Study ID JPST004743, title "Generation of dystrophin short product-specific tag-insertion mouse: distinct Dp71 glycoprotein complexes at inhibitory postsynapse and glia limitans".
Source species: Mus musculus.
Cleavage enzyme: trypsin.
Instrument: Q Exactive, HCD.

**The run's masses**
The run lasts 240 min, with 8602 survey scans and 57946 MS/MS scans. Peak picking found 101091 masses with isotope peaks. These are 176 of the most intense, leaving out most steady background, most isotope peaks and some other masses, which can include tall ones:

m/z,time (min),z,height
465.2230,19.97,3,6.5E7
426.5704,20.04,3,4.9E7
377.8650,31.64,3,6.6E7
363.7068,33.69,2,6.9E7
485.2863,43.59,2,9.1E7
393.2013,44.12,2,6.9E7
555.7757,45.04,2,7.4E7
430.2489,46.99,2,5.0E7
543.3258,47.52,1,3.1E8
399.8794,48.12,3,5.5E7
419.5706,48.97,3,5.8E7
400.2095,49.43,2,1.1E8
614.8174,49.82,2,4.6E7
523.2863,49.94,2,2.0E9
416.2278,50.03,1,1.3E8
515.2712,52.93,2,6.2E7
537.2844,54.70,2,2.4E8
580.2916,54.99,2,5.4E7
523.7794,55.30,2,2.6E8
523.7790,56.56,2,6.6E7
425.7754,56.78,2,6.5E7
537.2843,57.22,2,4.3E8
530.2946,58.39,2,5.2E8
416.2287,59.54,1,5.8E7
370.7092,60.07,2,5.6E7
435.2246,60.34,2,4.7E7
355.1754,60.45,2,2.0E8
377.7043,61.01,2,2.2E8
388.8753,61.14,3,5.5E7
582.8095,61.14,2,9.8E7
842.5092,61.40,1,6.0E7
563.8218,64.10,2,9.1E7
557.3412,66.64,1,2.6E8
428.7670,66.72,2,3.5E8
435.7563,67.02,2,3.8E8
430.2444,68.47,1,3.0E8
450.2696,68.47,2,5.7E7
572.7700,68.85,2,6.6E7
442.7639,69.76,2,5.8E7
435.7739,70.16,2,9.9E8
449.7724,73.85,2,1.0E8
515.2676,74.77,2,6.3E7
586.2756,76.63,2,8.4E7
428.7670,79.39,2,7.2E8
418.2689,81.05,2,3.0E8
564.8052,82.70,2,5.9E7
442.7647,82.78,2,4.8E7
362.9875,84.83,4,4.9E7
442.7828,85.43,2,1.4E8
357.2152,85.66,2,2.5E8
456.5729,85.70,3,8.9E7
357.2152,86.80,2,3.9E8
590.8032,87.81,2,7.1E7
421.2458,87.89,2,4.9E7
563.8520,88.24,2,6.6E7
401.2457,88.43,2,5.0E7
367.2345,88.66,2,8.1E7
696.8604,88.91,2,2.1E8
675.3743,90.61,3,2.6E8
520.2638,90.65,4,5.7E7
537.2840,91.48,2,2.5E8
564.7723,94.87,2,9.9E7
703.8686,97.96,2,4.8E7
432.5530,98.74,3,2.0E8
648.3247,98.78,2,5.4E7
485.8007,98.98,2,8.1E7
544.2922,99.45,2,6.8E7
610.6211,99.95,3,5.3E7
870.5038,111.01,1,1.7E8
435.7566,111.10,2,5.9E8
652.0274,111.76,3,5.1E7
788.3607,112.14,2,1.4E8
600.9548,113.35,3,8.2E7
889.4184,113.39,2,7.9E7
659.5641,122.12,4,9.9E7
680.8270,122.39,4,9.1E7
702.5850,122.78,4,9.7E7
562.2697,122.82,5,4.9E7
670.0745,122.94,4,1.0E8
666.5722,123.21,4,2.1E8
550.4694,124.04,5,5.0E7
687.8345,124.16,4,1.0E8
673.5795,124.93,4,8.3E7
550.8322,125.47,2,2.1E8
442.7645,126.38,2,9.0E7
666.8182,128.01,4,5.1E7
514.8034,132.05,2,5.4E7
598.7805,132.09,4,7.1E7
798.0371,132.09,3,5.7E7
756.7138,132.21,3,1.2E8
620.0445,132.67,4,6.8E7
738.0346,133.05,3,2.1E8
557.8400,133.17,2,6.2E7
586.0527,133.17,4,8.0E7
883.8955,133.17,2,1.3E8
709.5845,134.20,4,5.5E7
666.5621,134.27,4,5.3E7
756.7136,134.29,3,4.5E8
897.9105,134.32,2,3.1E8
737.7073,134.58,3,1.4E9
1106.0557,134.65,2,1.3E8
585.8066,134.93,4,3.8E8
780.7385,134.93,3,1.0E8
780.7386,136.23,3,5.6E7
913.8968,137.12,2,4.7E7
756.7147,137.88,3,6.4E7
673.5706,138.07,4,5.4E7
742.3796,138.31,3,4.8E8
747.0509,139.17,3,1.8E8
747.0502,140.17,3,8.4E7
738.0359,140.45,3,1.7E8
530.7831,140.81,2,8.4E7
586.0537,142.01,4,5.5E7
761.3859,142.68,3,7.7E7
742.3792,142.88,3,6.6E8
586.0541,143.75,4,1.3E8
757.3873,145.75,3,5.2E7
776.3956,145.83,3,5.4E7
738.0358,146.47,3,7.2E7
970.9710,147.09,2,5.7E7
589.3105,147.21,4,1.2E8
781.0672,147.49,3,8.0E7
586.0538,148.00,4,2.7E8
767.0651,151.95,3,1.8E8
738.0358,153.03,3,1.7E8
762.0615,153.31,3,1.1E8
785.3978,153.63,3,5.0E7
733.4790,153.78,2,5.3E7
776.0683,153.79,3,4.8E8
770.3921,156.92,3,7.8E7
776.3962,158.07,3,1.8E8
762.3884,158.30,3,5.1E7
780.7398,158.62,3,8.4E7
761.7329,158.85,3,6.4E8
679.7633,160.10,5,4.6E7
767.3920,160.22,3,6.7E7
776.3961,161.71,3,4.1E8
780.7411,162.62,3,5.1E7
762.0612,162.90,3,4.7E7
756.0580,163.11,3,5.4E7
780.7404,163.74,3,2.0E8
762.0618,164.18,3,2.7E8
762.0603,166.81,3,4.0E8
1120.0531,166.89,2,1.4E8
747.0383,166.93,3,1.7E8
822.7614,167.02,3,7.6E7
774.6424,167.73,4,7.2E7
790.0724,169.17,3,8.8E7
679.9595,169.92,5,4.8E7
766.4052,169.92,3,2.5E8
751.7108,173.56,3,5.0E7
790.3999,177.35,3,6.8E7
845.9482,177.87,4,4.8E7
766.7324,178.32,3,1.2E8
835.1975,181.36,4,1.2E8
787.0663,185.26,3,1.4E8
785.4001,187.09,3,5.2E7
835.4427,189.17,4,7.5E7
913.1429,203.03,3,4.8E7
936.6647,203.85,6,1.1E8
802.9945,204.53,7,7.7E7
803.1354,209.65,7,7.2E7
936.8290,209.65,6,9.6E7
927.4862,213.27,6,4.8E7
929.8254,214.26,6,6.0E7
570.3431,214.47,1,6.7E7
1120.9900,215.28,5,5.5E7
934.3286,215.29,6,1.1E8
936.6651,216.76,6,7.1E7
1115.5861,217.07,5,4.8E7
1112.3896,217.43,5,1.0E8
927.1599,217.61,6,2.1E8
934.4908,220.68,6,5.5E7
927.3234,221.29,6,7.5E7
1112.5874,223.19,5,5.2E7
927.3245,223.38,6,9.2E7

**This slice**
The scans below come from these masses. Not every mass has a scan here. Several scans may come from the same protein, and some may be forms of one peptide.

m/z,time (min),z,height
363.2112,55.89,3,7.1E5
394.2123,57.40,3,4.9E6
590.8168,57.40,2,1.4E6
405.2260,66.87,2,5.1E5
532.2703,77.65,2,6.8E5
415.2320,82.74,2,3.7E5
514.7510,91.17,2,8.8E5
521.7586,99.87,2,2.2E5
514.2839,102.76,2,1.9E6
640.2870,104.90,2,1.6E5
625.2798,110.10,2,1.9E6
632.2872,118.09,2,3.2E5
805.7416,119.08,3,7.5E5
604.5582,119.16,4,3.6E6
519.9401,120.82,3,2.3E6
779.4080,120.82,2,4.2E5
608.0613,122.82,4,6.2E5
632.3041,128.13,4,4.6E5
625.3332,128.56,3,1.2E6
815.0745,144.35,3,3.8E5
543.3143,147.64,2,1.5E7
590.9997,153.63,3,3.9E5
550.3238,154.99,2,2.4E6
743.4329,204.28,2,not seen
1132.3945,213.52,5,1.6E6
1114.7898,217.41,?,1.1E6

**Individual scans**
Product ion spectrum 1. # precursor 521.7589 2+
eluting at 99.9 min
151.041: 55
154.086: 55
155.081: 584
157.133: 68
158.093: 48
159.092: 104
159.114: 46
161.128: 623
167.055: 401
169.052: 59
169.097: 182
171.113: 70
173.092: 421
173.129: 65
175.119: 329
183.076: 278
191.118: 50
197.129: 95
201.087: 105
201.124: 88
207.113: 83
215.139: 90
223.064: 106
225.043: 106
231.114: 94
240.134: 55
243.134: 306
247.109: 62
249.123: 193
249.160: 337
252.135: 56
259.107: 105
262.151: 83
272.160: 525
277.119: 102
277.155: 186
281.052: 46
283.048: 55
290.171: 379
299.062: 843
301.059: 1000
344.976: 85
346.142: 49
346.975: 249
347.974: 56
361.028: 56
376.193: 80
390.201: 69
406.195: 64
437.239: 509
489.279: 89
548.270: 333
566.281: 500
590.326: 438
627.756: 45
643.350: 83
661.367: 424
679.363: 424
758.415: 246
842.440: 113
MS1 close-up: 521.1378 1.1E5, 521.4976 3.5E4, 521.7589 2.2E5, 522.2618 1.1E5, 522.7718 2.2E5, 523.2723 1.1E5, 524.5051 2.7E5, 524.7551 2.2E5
What each peak is: 290.171 is y2 | 437.239 is y3 | 566.281 is y4 | 679.363 is y5 | 201.087 is b2 | 272.160 is y2-H2O | 548.270 is y4-H2O | 183.076 is b2-H2O | 346.142 is b3-H2O | 173.092 is a2 | 390.201 is internal LEF | 406.195 is internal YLE
Assignment: EAYLEFE(me)K 60% or EAYLEFEK(me) 30%

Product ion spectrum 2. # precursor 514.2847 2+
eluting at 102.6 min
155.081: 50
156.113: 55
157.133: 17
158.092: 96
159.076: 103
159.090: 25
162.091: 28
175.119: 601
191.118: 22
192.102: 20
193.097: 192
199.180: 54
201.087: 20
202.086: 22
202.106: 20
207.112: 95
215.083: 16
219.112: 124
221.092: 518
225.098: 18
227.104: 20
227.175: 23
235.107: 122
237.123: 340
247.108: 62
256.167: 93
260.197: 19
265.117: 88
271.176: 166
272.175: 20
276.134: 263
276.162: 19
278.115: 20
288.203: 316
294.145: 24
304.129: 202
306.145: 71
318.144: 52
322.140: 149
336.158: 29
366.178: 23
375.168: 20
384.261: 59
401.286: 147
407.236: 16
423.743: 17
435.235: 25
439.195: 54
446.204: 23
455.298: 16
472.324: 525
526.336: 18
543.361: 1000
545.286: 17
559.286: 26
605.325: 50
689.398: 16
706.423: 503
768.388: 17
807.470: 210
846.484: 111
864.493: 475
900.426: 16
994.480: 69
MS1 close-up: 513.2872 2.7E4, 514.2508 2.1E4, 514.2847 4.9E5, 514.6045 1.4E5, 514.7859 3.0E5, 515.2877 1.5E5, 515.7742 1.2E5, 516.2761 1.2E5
What each peak is: 175.119 is y1 | 288.203 is y2 | 401.286 is y3 | 472.324 is y4 | 543.361 is y5 | 706.423 is y6 | 807.470 is y7 | 864.493 is y8 | 221.092 is b2 | 322.140 is b3 | 158.092 is y1-NH3 | 271.176 is y2-NH3 | 384.261 is y3-NH3 | 455.298 is y4-NH3 | 526.336 is y5-NH3 | 689.398 is y6-NH3 | 846.484 is y8-H2O | 423.743 is y8-H2O²⁺ | 304.129 is b3-H2O | 193.097 is a2 | 294.145 is a3 | 159.076 is internal GT | 199.180 is internal LL-CO | 207.112 is internal YA-CO | 227.175 is internal LL | 235.107 is internal YA | 237.123 is internal TY-CO | 247.108 is internal TY-H2O | 256.167 is internal AAL | 265.117 is internal TY | 306.145 is internal YAA | 318.144 is internal TYA-H2O | 336.158 is internal TYA
Assignment: YGTYAALLR 99%

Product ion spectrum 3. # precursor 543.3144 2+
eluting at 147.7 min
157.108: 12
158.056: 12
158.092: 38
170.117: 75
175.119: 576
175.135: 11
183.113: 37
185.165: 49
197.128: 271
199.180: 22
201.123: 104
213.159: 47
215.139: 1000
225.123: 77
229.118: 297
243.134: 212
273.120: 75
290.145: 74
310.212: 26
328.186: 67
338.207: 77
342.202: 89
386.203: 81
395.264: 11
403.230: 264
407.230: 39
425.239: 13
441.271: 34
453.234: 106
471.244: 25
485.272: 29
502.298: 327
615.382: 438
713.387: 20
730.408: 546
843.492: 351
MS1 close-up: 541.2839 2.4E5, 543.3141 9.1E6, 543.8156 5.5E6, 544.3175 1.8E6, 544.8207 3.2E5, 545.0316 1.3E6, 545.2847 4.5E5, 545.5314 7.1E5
What each peak is: 175.119 is y1 | 290.145 is y2 | 403.230 is y3 | 502.298 is y4 | 615.382 is y5 | 730.408 is y6 | 843.492 is y7 | 243.134 is b2 | 471.244 is b4 | 157.108 is y1-H2O | 158.092 is y1-NH3 | 273.120 is y2-NH3 | 386.203 is y3-NH3 | 485.272 is y4-NH3 | 713.387 is y6-NH3 | 225.123 is b2-H2O | 338.207 is b3-H2O | 453.234 is b4-H2O | 215.139 is a2 | 185.165 is internal LV-CO | 201.123 is internal ID-CO | 213.159 is internal LV | 229.118 is internal ID | 328.186 is internal DLV | 342.202 is internal IID | 441.271 is internal IDLV
Assignment: EIIDLVLDR 99%

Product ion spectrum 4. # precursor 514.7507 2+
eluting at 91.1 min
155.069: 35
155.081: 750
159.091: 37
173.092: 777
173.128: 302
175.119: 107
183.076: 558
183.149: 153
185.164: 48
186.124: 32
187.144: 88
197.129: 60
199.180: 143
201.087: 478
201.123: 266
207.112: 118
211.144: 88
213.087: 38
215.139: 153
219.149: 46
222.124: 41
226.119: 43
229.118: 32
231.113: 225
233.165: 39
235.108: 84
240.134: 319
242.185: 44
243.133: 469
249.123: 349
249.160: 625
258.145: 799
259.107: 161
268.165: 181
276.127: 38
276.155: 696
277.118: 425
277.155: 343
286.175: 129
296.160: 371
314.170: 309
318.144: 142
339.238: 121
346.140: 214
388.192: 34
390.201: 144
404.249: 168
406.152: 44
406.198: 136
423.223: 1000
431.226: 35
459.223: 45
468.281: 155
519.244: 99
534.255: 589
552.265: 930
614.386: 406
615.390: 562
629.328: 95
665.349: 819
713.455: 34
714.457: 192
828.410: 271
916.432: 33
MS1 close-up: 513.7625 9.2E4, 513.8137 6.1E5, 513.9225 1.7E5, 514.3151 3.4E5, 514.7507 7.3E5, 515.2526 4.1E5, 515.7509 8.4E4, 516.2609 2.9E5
What each peak is: 276.155 is y2 | 423.223 is y3 | 552.265 is y4 | 665.349 is y5 | 828.410 is y6 | 201.087 is b2 | 258.145 is y2-H2O | 406.198 is y3-NH3 | 534.255 is y4-H2O | 183.076 is b2-H2O | 346.140 is b3-H2O | 459.223 is b4-H2O | 173.092 is a2 | 207.112 is internal AY-CO | 215.139 is internal LE-CO | 235.108 is internal AY | 243.133 is internal LE | 249.123 is internal EF-CO | 249.160 is internal YL-CO | 259.107 is internal EF-H2O | 277.118 is internal EF | 277.155 is internal YL | 390.201 is internal LEF | 519.244 is internal LEFE
Assignment: EAYLEFEK 99%

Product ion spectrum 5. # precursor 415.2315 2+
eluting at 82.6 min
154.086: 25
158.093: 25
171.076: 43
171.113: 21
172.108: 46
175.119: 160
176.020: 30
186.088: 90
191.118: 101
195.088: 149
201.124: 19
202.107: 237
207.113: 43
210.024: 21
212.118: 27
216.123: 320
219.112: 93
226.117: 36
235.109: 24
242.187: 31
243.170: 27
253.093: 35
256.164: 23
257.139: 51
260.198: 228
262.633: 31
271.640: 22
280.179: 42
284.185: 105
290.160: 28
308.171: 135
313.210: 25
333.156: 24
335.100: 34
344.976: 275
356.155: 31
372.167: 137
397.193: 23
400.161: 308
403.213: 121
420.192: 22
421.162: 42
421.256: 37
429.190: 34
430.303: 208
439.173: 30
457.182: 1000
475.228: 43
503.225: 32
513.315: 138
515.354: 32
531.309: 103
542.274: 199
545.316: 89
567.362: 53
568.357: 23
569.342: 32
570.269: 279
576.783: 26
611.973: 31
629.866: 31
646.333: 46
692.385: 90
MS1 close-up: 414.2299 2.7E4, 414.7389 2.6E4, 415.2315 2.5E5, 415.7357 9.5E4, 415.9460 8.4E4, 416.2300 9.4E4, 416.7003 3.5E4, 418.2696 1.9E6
What each peak is: 260.198 is y2 | 430.303 is y4 | 567.362 is y5 | 284.185 is y5²⁺ | 400.161 is b3 | 457.182 is b4 | 570.269 is b5 | 242.187 is y2-H2O | 243.170 is y2-NH3 | 439.173 is b4-H2O | 235.109 is a2 | 372.167 is a3 | 429.190 is a4 | 542.274 is a5 | 171.113 is internal GI | 195.088 is internal HG | 308.171 is internal HGI | 421.256 is internal HGIL
Assignment: (fo)-SFHGILK 90%

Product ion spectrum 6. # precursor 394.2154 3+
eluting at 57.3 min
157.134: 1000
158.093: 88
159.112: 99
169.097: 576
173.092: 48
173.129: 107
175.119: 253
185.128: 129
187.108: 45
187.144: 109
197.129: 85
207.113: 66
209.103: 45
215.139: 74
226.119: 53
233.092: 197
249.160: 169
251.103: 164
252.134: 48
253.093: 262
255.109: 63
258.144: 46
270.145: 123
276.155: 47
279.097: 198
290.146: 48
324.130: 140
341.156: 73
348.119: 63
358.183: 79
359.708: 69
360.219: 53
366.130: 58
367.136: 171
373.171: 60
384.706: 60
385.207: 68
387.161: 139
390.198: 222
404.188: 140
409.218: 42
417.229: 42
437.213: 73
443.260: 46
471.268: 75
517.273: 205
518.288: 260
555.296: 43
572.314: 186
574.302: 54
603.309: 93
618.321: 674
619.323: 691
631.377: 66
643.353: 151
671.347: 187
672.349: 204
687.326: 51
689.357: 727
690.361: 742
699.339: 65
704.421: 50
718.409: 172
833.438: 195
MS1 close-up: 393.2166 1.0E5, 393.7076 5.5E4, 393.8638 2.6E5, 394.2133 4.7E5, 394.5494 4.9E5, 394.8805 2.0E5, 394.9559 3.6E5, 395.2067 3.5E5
What each peak is: 276.155 is y2 | 390.198 is y3 | 518.288 is y4 | 631.377 is y5 | 718.409 is y6 | 359.708 is y6²⁺ | 833.438 is y7 | 555.296 is y9²⁺ | 185.128 is b2 | 258.144 is y2-H2O | 373.171 is y3-NH3 | 157.134 is a2 | 348.119 is internal YS(fo)S-H2O | 366.130 is internal YS(fo)S | 443.260 is internal SIKN
Assignment: ALYS(fo)SIKNEK 90%

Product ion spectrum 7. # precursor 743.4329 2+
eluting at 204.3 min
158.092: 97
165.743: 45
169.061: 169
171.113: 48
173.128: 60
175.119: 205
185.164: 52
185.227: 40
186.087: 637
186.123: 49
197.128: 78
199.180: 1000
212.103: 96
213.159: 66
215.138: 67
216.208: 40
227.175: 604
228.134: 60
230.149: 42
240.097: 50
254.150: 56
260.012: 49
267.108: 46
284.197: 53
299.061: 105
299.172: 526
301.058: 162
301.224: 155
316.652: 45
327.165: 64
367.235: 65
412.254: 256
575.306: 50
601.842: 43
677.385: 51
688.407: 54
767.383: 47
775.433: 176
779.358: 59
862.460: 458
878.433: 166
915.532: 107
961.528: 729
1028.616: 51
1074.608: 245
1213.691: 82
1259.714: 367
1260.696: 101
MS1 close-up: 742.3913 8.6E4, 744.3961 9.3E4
What each peak is: 175.119 is y1 | 575.306 is y5 | 688.407 is y6 | 775.433 is y7 | 862.460 is y8 | 961.528 is y9 | 1074.608 is y10 | 601.842 is y11²⁺ | 1259.714 is y12 | 227.175 is b2 | 284.197 is b3 | 412.254 is b4 | 158.092 is y1-NH3 | 199.180 is a2 | 171.113 is internal IG | 185.164 is internal IV-CO | 186.087 is internal GQ | 197.128 is internal IT-H2O | 213.159 is internal IV | 215.138 is internal IT | 299.172 is internal IGQ
Assignment: LIGQIVSSITAS(fo)LR 65% or LIGQIVSSIT(fo)ASLR 20%

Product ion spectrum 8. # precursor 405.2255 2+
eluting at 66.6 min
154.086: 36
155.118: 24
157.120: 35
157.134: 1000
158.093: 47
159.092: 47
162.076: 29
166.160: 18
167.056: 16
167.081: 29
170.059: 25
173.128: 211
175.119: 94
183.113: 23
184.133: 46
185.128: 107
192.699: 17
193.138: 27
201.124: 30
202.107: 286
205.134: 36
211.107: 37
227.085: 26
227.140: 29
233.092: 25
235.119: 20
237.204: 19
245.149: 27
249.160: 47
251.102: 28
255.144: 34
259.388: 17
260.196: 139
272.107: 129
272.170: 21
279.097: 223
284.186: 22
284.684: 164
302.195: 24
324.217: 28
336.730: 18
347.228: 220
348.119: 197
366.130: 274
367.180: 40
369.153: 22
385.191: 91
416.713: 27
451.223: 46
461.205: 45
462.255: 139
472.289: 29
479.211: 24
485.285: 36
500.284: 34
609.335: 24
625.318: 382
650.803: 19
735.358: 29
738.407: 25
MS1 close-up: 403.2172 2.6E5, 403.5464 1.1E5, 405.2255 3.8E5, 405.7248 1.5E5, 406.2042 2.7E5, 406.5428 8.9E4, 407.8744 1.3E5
Compared with scan 6, this peptide measures about 371.19 Da lighter. The peaks in common include scan 6's b2. Shifted by that mass: that scan's y5 to 260.196 (y2 here), y6 to 347.228 (y3 here), y7 to 462.255 (y4 here).
What each peak is: 260.196 is y2 | 347.228 is y3 | 462.255 is y4 | 625.318 is y5 | 738.407 is y6 | 185.128 is b2 | 157.134 is a2 | 173.128 is internal SI-CO | 183.113 is internal SI-H2O | 201.124 is internal SI | 251.102 is internal YS(fo)-CO | 279.097 is internal YS(fo) | 348.119 is internal YS(fo)S-H2O | 366.130 is internal YS(fo)S | 479.211 is internal LYS(fo)S
Assignment: ALYS(fo)SIK 85%

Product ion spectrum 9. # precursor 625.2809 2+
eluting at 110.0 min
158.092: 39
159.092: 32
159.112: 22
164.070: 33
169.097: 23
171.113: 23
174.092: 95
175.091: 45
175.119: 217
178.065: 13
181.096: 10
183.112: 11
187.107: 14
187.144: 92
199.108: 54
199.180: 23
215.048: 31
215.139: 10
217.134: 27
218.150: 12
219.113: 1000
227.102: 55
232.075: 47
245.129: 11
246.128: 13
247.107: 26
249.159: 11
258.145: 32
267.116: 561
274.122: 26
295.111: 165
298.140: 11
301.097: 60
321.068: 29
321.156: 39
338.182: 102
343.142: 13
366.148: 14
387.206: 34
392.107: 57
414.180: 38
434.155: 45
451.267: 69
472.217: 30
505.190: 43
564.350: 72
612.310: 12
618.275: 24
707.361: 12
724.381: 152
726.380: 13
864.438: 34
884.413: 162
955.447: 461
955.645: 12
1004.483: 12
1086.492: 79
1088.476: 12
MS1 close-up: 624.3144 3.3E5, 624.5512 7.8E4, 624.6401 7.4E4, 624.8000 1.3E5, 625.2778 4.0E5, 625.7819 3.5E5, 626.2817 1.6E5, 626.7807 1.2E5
What each peak is: 175.119 is y1 | 338.182 is y2 | 451.267 is y3 | 564.350 is y4 | 724.381 is y5 | 884.413 is y6 | 955.447 is y7 | 1086.492 is y8 | 295.111 is b2 | 366.148 is b3 | 158.092 is y1-NH3 | 321.156 is y2-NH3 | 707.361 is y5-NH3 | 267.116 is a2 | 232.075 is internal AC(cam) | 246.128 is internal C(cam)L-CO | 274.122 is internal C(cam)L | 321.068 is internal C(cam)C(cam) | 387.206 is internal C(cam)LL | 392.107 is internal AC(cam)C(cam) | 434.155 is internal C(cam)C(cam)L | 505.190 is internal AC(cam)C(cam)L
Assignment: YMAC(cam)C(cam)LLYR 99%

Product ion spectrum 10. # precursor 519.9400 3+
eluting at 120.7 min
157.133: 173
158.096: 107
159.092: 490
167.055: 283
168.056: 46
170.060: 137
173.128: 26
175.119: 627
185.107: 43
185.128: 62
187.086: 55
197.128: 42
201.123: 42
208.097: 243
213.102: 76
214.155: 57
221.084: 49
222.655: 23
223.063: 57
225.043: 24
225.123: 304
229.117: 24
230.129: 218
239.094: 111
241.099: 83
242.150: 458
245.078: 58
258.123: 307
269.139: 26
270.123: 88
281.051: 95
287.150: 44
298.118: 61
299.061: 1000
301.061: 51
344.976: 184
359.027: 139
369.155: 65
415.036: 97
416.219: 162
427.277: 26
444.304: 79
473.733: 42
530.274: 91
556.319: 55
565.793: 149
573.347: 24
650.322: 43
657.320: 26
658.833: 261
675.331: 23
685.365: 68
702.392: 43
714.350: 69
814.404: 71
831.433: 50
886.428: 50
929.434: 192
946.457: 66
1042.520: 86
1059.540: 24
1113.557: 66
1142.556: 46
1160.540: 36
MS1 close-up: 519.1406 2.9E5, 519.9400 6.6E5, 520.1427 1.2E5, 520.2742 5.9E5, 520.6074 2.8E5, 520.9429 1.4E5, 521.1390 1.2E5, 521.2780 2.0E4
What each peak is: 175.119 is y1 | 444.304 is y3 | 222.655 is y3²⁺ | 573.347 is y4 | 702.392 is y5 | 831.433 is y6 | 416.219 is y6²⁺ | 946.457 is y7 | 473.733 is y7²⁺ | 1059.540 is y8 | 530.274 is y8²⁺ | 565.793 is y9²⁺ | 658.833 is y10²⁺ | 242.150 is b2 | 427.277 is y3-NH3 | 556.319 is y4-NH3 | 685.365 is y5-NH3 | 814.404 is y6-NH3 | 929.434 is y7-NH3 | 1042.520 is y8-NH3 | 1113.557 is y9-NH3 | 650.322 is y10-NH3²⁺ | 714.350 is y11-NH3²⁺ | 225.123 is b2-NH3 | 214.155 is a2 | 157.133 is internal AI-CO | 185.128 is internal AI | 201.123 is internal ID-CO | 229.117 is internal ID | 230.129 is internal WA-CO | 245.078 is internal DE | 258.123 is internal WA | 159.092 is W immonium
Assignment: LQWAIDEEELRR 99%

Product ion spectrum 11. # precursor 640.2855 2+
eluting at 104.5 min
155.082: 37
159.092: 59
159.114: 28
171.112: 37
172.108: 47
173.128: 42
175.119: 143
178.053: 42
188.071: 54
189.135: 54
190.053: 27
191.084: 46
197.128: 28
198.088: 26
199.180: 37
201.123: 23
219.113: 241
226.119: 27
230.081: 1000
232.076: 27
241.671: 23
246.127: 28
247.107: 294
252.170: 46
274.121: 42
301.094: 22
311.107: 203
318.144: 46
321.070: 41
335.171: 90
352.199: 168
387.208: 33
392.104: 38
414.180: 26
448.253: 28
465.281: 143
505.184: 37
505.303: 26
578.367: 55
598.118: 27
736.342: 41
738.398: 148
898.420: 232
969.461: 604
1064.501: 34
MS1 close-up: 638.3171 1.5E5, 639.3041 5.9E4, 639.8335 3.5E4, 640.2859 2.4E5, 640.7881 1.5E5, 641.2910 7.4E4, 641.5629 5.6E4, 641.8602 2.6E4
What each peak is: 189.135 is y1 | 352.199 is y2 | 465.281 is y3 | 578.367 is y4 | 738.398 is y5 | 898.420 is y6 | 969.461 is y7 | 311.107 is b2 | 172.108 is y1-NH3 | 335.171 is y2-NH3 | 448.253 is y3-NH3 | 247.107 is b2-CH4SO | 318.144 is b3-CH4SO | 387.208 is internal C(cam)LL | 392.104 is internal AC(cam)C(cam)
Assignment: YM(ox)AC(cam)C(cam)LLYR(me) 90%

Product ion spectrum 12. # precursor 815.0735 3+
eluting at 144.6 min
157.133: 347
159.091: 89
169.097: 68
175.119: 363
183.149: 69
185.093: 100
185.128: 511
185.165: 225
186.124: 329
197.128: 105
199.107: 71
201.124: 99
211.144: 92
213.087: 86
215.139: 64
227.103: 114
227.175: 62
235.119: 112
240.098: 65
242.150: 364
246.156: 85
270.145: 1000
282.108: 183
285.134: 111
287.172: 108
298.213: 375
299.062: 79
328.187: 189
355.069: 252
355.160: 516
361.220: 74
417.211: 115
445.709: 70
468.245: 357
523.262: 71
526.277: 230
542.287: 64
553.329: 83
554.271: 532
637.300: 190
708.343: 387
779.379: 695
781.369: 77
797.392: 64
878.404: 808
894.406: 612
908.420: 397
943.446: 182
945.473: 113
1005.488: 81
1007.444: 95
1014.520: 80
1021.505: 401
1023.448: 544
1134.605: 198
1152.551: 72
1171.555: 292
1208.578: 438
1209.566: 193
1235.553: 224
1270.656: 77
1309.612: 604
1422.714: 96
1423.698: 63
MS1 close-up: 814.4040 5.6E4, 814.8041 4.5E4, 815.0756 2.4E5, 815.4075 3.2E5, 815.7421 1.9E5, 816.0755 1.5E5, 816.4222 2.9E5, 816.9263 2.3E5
What each peak is: 175.119 is y1 | 246.156 is y2 | 523.262 is y4 | 637.300 is y5 | 708.343 is y6 | 779.379 is y7 | 894.406 is y8 | 1023.448 is y9 | 1309.612 is y12 | 945.473 is y17²⁺ | 270.145 is b2 | 417.211 is b3 | 554.271 is b4 | 908.420 is b7 | 1021.505 is b8 | 1005.488 is y18-NH3²⁺ | 445.709 is b7-H2O²⁺ | 242.150 is a2 | 526.277 is a4 | 186.124 is internal GK | 197.128 is internal IT-H2O | 199.107 is internal PE-CO | 215.139 is internal IT | 227.103 is internal PE | 227.175 is internal LI | 235.119 is internal HP | 285.134 is internal FH | 287.172 is internal TGK | 355.160 is internal PEQ | 468.245 is internal PEQL
Assignment: (fo)-QLFHPEQLITGKEDAANNYAR 90%

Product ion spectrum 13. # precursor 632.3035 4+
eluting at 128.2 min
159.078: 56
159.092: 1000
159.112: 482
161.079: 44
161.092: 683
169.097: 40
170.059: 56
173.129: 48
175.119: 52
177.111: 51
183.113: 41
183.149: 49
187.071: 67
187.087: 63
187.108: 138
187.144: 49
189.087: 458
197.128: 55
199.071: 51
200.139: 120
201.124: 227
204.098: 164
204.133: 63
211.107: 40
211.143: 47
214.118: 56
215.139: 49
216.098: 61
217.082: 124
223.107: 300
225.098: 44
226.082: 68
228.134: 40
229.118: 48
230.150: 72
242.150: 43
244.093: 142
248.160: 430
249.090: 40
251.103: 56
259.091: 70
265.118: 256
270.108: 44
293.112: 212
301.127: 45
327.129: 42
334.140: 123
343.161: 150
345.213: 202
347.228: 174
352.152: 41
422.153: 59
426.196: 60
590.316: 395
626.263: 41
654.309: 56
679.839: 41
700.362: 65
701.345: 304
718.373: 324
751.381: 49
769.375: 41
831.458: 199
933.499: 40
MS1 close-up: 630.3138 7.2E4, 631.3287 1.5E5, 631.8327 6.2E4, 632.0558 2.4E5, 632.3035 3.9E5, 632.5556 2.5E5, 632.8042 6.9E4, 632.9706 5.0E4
What each peak is: none
Assignment: no reliable match

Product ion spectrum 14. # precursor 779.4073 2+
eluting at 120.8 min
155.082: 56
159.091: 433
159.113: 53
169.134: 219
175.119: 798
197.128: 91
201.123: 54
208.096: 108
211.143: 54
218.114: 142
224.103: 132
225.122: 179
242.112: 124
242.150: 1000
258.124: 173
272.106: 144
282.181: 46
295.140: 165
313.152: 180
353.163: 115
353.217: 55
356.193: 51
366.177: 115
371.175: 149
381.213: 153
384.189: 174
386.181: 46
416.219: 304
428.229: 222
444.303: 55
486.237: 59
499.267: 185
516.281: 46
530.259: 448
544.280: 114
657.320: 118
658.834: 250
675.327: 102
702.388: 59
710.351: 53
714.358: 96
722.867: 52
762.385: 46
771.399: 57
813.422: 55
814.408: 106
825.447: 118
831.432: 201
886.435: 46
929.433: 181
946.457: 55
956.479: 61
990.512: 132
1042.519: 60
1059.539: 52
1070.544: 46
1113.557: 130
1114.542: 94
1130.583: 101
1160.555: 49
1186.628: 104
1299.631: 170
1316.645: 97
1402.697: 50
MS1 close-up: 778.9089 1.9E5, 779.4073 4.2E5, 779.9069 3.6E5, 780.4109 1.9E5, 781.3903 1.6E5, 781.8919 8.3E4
Same neutral mass as scan 10, in a different charge state and at about the same time. The peaks in common include that scan's y1, y3, y5, y6, y6²⁺, y7, y8 and y10²⁺.
What each peak is: 175.119 is y1 | 444.303 is y3 | 702.388 is y5 | 831.432 is y6 | 416.219 is y6²⁺ | 946.457 is y7 | 1059.539 is y8 | 1130.583 is y9 | 658.834 is y10²⁺ | 722.867 is y11²⁺ | 242.150 is b2 | 428.229 is b3 | 499.267 is b4 | 813.422 is y6-H2O | 814.408 is y6-NH3 | 929.433 is y7-NH3 | 1042.519 is y8-NH3 | 1113.557 is y9-NH3 | 1299.631 is y10-NH3 | 225.122 is b2-NH3 | 710.351 is b6-NH3 | 258.124 is internal WA | 386.181 is internal QWA | 486.237 is internal WAID | 159.091 is W immonium
Assignment: LQWAIDEEELRR 99%

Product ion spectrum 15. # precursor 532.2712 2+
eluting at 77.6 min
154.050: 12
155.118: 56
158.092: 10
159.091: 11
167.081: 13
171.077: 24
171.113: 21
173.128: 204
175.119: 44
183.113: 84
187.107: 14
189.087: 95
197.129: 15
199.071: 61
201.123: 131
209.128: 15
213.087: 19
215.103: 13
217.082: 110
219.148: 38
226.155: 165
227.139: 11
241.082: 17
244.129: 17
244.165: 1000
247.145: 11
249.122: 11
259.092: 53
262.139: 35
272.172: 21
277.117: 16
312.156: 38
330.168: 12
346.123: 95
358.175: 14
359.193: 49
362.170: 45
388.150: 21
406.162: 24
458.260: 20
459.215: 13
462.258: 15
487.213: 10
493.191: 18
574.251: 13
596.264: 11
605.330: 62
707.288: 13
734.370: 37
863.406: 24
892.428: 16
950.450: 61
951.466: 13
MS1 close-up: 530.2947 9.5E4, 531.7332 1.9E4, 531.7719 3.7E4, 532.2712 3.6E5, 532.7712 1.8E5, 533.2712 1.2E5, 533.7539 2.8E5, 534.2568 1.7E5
What each peak is: 244.165 is y2 | 359.193 is y3 | 458.260 is y4 | 605.330 is y5 | 734.370 is y6 | 863.406 is y7 | 950.450 is y8 | 201.123 is b2 | 330.168 is b3 | 459.215 is b4 | 226.155 is y2-H2O | 227.139 is y2-NH3 | 183.113 is b2-H2O | 312.156 is b3-H2O | 173.128 is a2 | 187.107 is internal VD-CO | 189.087 is internal SE-CO | 199.071 is internal SE-H2O | 213.087 is internal DP | 215.103 is internal VD | 217.082 is internal SE | 219.148 is internal FV-CO | 241.082 is internal EE-H2O | 247.145 is internal FV | 249.122 is internal EF-CO | 259.092 is internal EE | 277.117 is internal EF | 346.123 is internal SEE | 362.170 is internal FVD | 388.150 is internal EEF-H2O | 406.162 is internal EEF | 493.191 is internal SEEF
Assignment: LSEEFVDPK 99%

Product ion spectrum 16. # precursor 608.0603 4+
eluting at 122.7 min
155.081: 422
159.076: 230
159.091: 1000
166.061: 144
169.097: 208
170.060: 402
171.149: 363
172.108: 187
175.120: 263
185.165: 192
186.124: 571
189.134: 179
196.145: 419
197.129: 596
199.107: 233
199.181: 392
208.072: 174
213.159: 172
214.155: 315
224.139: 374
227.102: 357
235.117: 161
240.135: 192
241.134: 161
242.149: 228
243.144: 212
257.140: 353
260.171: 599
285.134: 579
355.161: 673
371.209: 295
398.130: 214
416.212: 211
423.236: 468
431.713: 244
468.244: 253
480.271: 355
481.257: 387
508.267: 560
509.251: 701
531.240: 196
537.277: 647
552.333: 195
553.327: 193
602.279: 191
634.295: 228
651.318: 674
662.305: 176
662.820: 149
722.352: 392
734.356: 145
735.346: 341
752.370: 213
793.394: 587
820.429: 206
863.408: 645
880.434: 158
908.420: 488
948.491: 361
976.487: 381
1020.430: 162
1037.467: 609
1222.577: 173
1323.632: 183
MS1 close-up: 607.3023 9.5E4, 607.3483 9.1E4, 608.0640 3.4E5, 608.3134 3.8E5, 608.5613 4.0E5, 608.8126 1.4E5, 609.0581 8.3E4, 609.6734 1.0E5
What each peak is: 189.134 is y1 | 260.171 is y2 | 423.236 is y3 | 537.277 is y4 | 651.318 is y5 | 722.352 is y6 | 793.394 is y7 | 908.420 is y8 | 1037.467 is y9 | 1222.577 is y11 | 1323.632 is y12 | 242.149 is b2 | 752.370 is b6 | 880.434 is b7 | 172.108 is y1-NH3 | 243.144 is y2-NH3 | 634.295 is y5-NH3 | 1020.430 is y9-NH3 | 224.139 is b2-H2O | 371.209 is b3-H2O | 508.267 is b4-H2O | 509.251 is b4-NH3 | 734.356 is b6-H2O | 735.346 is b6-NH3 | 863.408 is b7-NH3 | 431.713 is b7-H2O²⁺ | 976.487 is b8-NH3 | 214.155 is a2 | 159.076 is internal TG | 186.124 is internal GK | 199.107 is internal PE-CO | 227.102 is internal PE | 235.117 is internal HP | 257.140 is internal FH-CO | 285.134 is internal FH | 355.161 is internal PEQ | 416.212 is internal TGKE | 468.244 is internal PEQL
Assignment: QLFHPEQLITGKEDAANNYAR(me) 90%

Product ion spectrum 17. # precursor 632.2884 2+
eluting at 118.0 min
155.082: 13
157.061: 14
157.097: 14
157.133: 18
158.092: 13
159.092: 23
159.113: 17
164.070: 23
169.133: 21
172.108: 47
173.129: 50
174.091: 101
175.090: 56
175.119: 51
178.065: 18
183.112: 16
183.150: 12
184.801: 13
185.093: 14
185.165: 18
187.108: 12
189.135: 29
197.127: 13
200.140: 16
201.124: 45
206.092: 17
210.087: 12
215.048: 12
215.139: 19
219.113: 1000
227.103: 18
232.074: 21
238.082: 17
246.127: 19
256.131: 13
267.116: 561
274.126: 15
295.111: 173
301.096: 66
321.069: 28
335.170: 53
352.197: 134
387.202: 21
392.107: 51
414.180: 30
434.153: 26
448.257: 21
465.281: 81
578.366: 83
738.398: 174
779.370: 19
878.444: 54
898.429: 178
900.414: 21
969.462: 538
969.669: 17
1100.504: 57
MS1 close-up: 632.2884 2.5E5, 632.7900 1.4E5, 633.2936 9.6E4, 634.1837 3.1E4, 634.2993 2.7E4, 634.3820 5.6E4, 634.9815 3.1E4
Against scan 9, the neutral mass is about 14.02 Da heavier. Shared peaks include scan 9's b2. Shifted by that mass: scan 9's y1 to 189.135, y2 to 352.197, y3 to 465.281, y4 to 578.366, y5 to 738.398.
What each peak is: 189.135 is y1 | 352.197 is y2 | 465.281 is y3 | 578.366 is y4 | 738.398 is y5 | 898.429 is y6 | 969.462 is y7 | 1100.504 is y8 | 295.111 is b2 | 172.108 is y1-NH3 | 335.170 is y2-NH3 | 448.257 is y3-NH3 | 267.116 is a2 | 232.074 is internal AC(cam) | 321.069 is internal C(cam)C(cam) | 392.107 is internal AC(cam)C(cam) | 434.153 is internal C(cam)C(cam)L
Assignment: YMAC(cam)C(cam)LLYR(me) 85%

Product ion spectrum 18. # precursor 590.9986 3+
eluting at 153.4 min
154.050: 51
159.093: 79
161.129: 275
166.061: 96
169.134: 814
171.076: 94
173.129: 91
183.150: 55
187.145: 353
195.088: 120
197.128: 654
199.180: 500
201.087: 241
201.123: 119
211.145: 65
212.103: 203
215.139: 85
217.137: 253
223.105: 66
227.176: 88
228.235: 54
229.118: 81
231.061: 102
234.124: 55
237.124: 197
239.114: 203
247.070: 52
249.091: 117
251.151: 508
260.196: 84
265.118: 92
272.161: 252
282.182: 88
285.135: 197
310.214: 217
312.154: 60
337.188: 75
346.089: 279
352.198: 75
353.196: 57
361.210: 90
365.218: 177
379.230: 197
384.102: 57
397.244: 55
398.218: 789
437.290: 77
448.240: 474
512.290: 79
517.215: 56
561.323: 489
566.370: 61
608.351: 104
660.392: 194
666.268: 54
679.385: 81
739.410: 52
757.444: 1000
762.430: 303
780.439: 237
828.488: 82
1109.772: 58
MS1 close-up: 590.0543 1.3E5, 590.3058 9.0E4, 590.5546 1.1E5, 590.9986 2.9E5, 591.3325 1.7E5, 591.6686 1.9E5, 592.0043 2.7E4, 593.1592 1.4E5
What each peak is: 161.129 is y1 | 361.210 is y3 | 448.240 is y4 | 561.323 is y5 | 660.392 is y6 | 757.444 is y7 | 379.230 is y7²⁺ | 828.488 is y8 | 251.151 is b2 | 398.218 is b3 | 608.351 is b5 | 679.385 is b6 | 780.439 is b7 | 272.161 is y2-H2O | 762.430 is b7-H2O | 169.134 is internal PV-CO | 173.129 is internal IS-CO | 183.150 is internal PL-CO | 197.128 is internal PV | 201.087 is internal AE | 201.123 is internal IS | 211.145 is internal PL | 237.124 is internal TY-CO | 265.118 is internal TY | 282.182 is internal PLA | 285.135 is internal HF | 310.214 is internal PVI | 397.244 is internal PVIS
Assignment: IHFPLATYAPVISAEK(me) 65% or IHFPLATYAPVISAE(me)K 25%

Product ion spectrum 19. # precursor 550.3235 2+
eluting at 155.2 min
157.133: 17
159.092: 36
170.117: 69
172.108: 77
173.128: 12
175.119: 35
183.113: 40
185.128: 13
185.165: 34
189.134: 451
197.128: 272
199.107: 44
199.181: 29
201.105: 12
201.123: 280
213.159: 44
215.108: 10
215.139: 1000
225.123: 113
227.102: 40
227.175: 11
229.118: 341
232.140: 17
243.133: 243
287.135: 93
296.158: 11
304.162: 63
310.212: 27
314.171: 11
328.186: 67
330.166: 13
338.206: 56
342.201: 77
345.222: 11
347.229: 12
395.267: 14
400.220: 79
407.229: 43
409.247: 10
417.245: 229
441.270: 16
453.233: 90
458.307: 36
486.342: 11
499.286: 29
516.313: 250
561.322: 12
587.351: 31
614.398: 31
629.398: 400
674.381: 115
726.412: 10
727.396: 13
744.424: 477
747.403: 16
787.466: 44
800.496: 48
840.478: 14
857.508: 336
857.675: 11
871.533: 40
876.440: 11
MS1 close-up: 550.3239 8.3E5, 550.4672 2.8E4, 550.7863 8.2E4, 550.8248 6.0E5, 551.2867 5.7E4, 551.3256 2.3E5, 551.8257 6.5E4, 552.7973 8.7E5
Against scan 3, this peptide measures about 14.02 Da heavier. Recurring here: scan 3's b2. Shifted by that mass: scan 3's y1 to 189.134, y2 to 304.162, y3 to 417.245, y4 to 516.313, y5 to 629.398.
What each peak is: 189.134 is y1 | 304.162 is y2 | 417.245 is y3 | 516.313 is y4 | 629.398 is y5 | 744.424 is y6 | 857.508 is y7 | 243.133 is b2 | 172.108 is y1-NH3 | 287.135 is y2-NH3 | 400.220 is y3-NH3 | 499.286 is y4-NH3 | 726.412 is y6-H2O | 727.396 is y6-NH3 | 840.478 is y7-NH3 | 225.123 is b2-H2O | 338.206 is b3-H2O | 453.233 is b4-H2O | 215.139 is a2 | 185.165 is internal LV-CO | 199.181 is internal II-CO | 201.123 is internal ID-CO | 213.159 is internal LV | 227.175 is internal II | 229.118 is internal ID | 328.186 is internal DLV | 342.201 is internal IID | 441.270 is internal IDLV
Assignment: EIIDLVLDR(me) 75% or EIIDLVLD(me)R 15%

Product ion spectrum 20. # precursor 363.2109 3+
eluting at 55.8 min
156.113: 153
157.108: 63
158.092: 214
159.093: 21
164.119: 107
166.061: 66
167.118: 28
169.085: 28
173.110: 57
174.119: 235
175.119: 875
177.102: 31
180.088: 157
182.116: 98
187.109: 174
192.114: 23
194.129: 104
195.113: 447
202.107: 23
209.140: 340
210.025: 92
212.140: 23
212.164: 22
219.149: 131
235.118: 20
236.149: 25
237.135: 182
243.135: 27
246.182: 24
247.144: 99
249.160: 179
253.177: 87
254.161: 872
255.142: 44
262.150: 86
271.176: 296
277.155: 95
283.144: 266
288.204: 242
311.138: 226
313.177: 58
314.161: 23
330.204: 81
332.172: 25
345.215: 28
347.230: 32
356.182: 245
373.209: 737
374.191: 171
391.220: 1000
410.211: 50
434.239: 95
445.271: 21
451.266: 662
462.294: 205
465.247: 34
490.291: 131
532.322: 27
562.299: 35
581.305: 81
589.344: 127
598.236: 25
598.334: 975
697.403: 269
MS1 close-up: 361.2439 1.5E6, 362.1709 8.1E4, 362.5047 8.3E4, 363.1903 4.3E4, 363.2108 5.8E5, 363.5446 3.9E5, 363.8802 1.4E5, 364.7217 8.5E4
What each peak is: 175.119 is y1 | 288.204 is y2 | 451.266 is y3 | 598.334 is y4 | 697.403 is y5 | 254.161 is b2 | 391.220 is b3 | 490.291 is b4 | 157.108 is y1-H2O | 158.092 is y1-NH3 | 271.176 is y2-NH3 | 434.239 is y3-NH3 | 581.305 is y4-NH3 | 236.149 is b2-H2O | 237.135 is b2-NH3 | 373.209 is b3-H2O | 374.191 is b3-NH3 | 187.109 is b3-H2O²⁺ | 462.294 is a4 | 219.149 is internal VF-CO | 235.118 is internal PH | 247.144 is internal VF | 249.160 is internal YL-CO | 277.155 is internal YL | 283.144 is internal FY-CO | 311.138 is internal FY | 159.093 is y1-NH3 iso1
Assignment: RPHVFYLR 99%

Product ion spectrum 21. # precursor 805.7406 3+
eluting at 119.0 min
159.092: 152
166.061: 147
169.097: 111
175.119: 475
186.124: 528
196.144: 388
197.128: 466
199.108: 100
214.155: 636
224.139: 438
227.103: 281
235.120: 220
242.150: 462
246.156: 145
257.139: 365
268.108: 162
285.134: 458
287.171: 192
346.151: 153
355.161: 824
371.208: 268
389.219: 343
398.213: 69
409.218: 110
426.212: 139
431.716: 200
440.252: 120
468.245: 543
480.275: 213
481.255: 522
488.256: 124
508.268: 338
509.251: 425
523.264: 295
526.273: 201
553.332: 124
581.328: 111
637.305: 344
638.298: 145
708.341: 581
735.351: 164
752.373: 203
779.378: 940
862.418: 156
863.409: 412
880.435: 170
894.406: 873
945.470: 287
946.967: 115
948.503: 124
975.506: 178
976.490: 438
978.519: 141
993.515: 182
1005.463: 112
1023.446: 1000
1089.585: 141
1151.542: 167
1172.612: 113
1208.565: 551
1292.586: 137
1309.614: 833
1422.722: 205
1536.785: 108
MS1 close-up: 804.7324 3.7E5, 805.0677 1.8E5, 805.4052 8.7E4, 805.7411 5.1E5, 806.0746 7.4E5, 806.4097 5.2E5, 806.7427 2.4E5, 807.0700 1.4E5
Relative to scan 16, this peptide measures about 14.01 Da lighter. The peaks in common include scan 16's b2, b6 and b7. Shifted by that mass: scan 16's y1 to 175.119, y2 to 246.156, y3 to 409.218, y4 to 523.264, y5 to 637.305.
What each peak is: 175.119 is y1 | 246.156 is y2 | 409.218 is y3 | 523.264 is y4 | 637.305 is y5 | 708.341 is y6 | 779.378 is y7 | 894.406 is y8 | 1023.446 is y9 | 1151.542 is y10 | 1208.565 is y11 | 1309.614 is y12 | 945.470 is y17²⁺ | 242.150 is b2 | 389.219 is b3 | 526.273 is b4 | 752.373 is b6 | 880.435 is b7 | 993.515 is b8 | 1292.586 is y12-NH3 | 224.139 is b2-H2O | 371.208 is b3-H2O | 508.268 is b4-H2O | 509.251 is b4-NH3 | 735.351 is b6-NH3 | 862.418 is b7-H2O | 863.409 is b7-NH3 | 431.716 is b7-H2O²⁺ | 975.506 is b8-H2O | 976.490 is b8-NH3 | 488.256 is b8-H2O²⁺ | 214.155 is a2 | 186.124 is internal GK | 199.108 is internal PE-CO | 227.103 is internal PE | 235.120 is internal HP | 257.139 is internal FH-CO | 285.134 is internal FH | 287.171 is internal TGK | 355.161 is internal PEQ | 468.245 is internal PEQL | 581.328 is internal PEQLI
Assignment: QLFHPEQLITGKEDAANNYAR 99%

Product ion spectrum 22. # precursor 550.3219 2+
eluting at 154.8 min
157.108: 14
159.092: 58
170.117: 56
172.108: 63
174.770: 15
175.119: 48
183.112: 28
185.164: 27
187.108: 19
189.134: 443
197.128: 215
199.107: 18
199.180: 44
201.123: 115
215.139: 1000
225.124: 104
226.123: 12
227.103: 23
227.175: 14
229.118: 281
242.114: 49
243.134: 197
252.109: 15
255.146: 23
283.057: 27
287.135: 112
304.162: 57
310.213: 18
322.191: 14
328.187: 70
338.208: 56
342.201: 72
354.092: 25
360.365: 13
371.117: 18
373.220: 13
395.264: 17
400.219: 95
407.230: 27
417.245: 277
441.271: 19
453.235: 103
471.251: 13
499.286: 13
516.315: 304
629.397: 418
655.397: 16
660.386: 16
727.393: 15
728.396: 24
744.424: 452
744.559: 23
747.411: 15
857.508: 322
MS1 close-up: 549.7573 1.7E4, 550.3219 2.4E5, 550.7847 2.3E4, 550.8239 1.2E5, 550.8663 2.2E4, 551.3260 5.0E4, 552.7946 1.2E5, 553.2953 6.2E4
Relative to scan 3, this peptide measures about 14.02 Da heavier. Recurring here: that scan's b2. Shifted by that mass: scan 3's y1 to 189.134, y2 to 304.162, y3 to 417.245, y4 to 516.315, y5 to 629.397.
What each peak is: 189.134 is y1 | 304.162 is y2 | 417.245 is y3 | 516.315 is y4 | 629.397 is y5 | 744.424 is y6 | 857.508 is y7 | 243.134 is b2 | 172.108 is y1-NH3 | 287.135 is y2-NH3 | 400.219 is y3-NH3 | 499.286 is y4-NH3 | 727.393 is y6-NH3 | 225.124 is b2-H2O | 338.208 is b3-H2O | 453.235 is b4-H2O | 215.139 is a2 | 199.180 is internal II-CO | 201.123 is internal ID-CO | 227.175 is internal II | 229.118 is internal ID | 328.187 is internal DLV | 342.201 is internal IID | 441.271 is internal IDLV
Assignment: EIIDLVLDR(me) 55% or EIIDLVLD(me)R 30%

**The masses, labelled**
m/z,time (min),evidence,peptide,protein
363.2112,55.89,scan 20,RPHVFYLR,Psd
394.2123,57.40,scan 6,ALYS(fo)SIKNEK,Psd
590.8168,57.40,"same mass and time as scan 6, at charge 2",ALYS(fo)SIKNEK,Psd
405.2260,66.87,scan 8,ALYS(fo)SIK,Psd (or a close relative)
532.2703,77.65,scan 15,LSEEFVDPK,Vangl2
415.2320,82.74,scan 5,(fo)-SFHGILK,Psd
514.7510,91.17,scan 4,EAYLEFEK,Psd
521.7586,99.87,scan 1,EAYLEFE(me)K (site uncertain),Psd
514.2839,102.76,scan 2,YGTYAALLR,Psd
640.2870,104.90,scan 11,YM(ox)AC(cam)C(cam)LLYR(me),Tuba1a (or a close relative)
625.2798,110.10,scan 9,YMAC(cam)C(cam)LLYR,Tuba1a (or a close relative)
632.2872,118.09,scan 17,YMAC(cam)C(cam)LLYR(me),Tuba1a (or a close relative)
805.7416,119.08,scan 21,QLFHPEQLITGKEDAANNYAR,Tuba1a (or a close relative)
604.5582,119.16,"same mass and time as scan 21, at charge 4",QLFHPEQLITGKEDAANNYAR,Tuba1a (or a close relative)
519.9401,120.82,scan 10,LQWAIDEEELRR,Psd
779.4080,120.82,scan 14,LQWAIDEEELRR,Psd
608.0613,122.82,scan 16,QLFHPEQLITGKEDAANNYAR(me),Tuba1a (or a close relative)
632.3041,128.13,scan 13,not assigned,-
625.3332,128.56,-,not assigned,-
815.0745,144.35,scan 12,(fo)-QLFHPEQLITGKEDAANNYAR,Tuba1a (or a close relative)
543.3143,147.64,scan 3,EIIDLVLDR,Tuba1a (or a close relative)
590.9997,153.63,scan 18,IHFPLATYAPVISAEK(me) (site uncertain),Tuba1a (or a close relative)
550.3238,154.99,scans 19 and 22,EIIDLVLDR(me) (site uncertain),Tuba1a (or a close relative)
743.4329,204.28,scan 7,LIGQIVSSITAS(fo)LR (site uncertain),Tuba1a (or a close relative)
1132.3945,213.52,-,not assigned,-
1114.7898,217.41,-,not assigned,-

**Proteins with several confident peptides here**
- Scans 1, 2, 4, 5, 6, 8, 10, 14 and 20: 7 peptides of PH and SEC7 domain-containing protein 1 (Psd, Q5DTT2). These scans cover residues 698-719, 785-791, 833-840, 942-949 and 952-960 of its 1024 residues. 1 of the peptides could also come from a close relative.
- Scans 3, 7, 9, 11, 12, 16, 17, 18, 19, 21 and 22: 5 peptides of Tubulin alpha-1A chain (Tuba1a, P68369). These scans cover residues 85-105, 113-121, 230-243, 265-280 and 312-320 of its 451 residues. Each could also come from a close relative.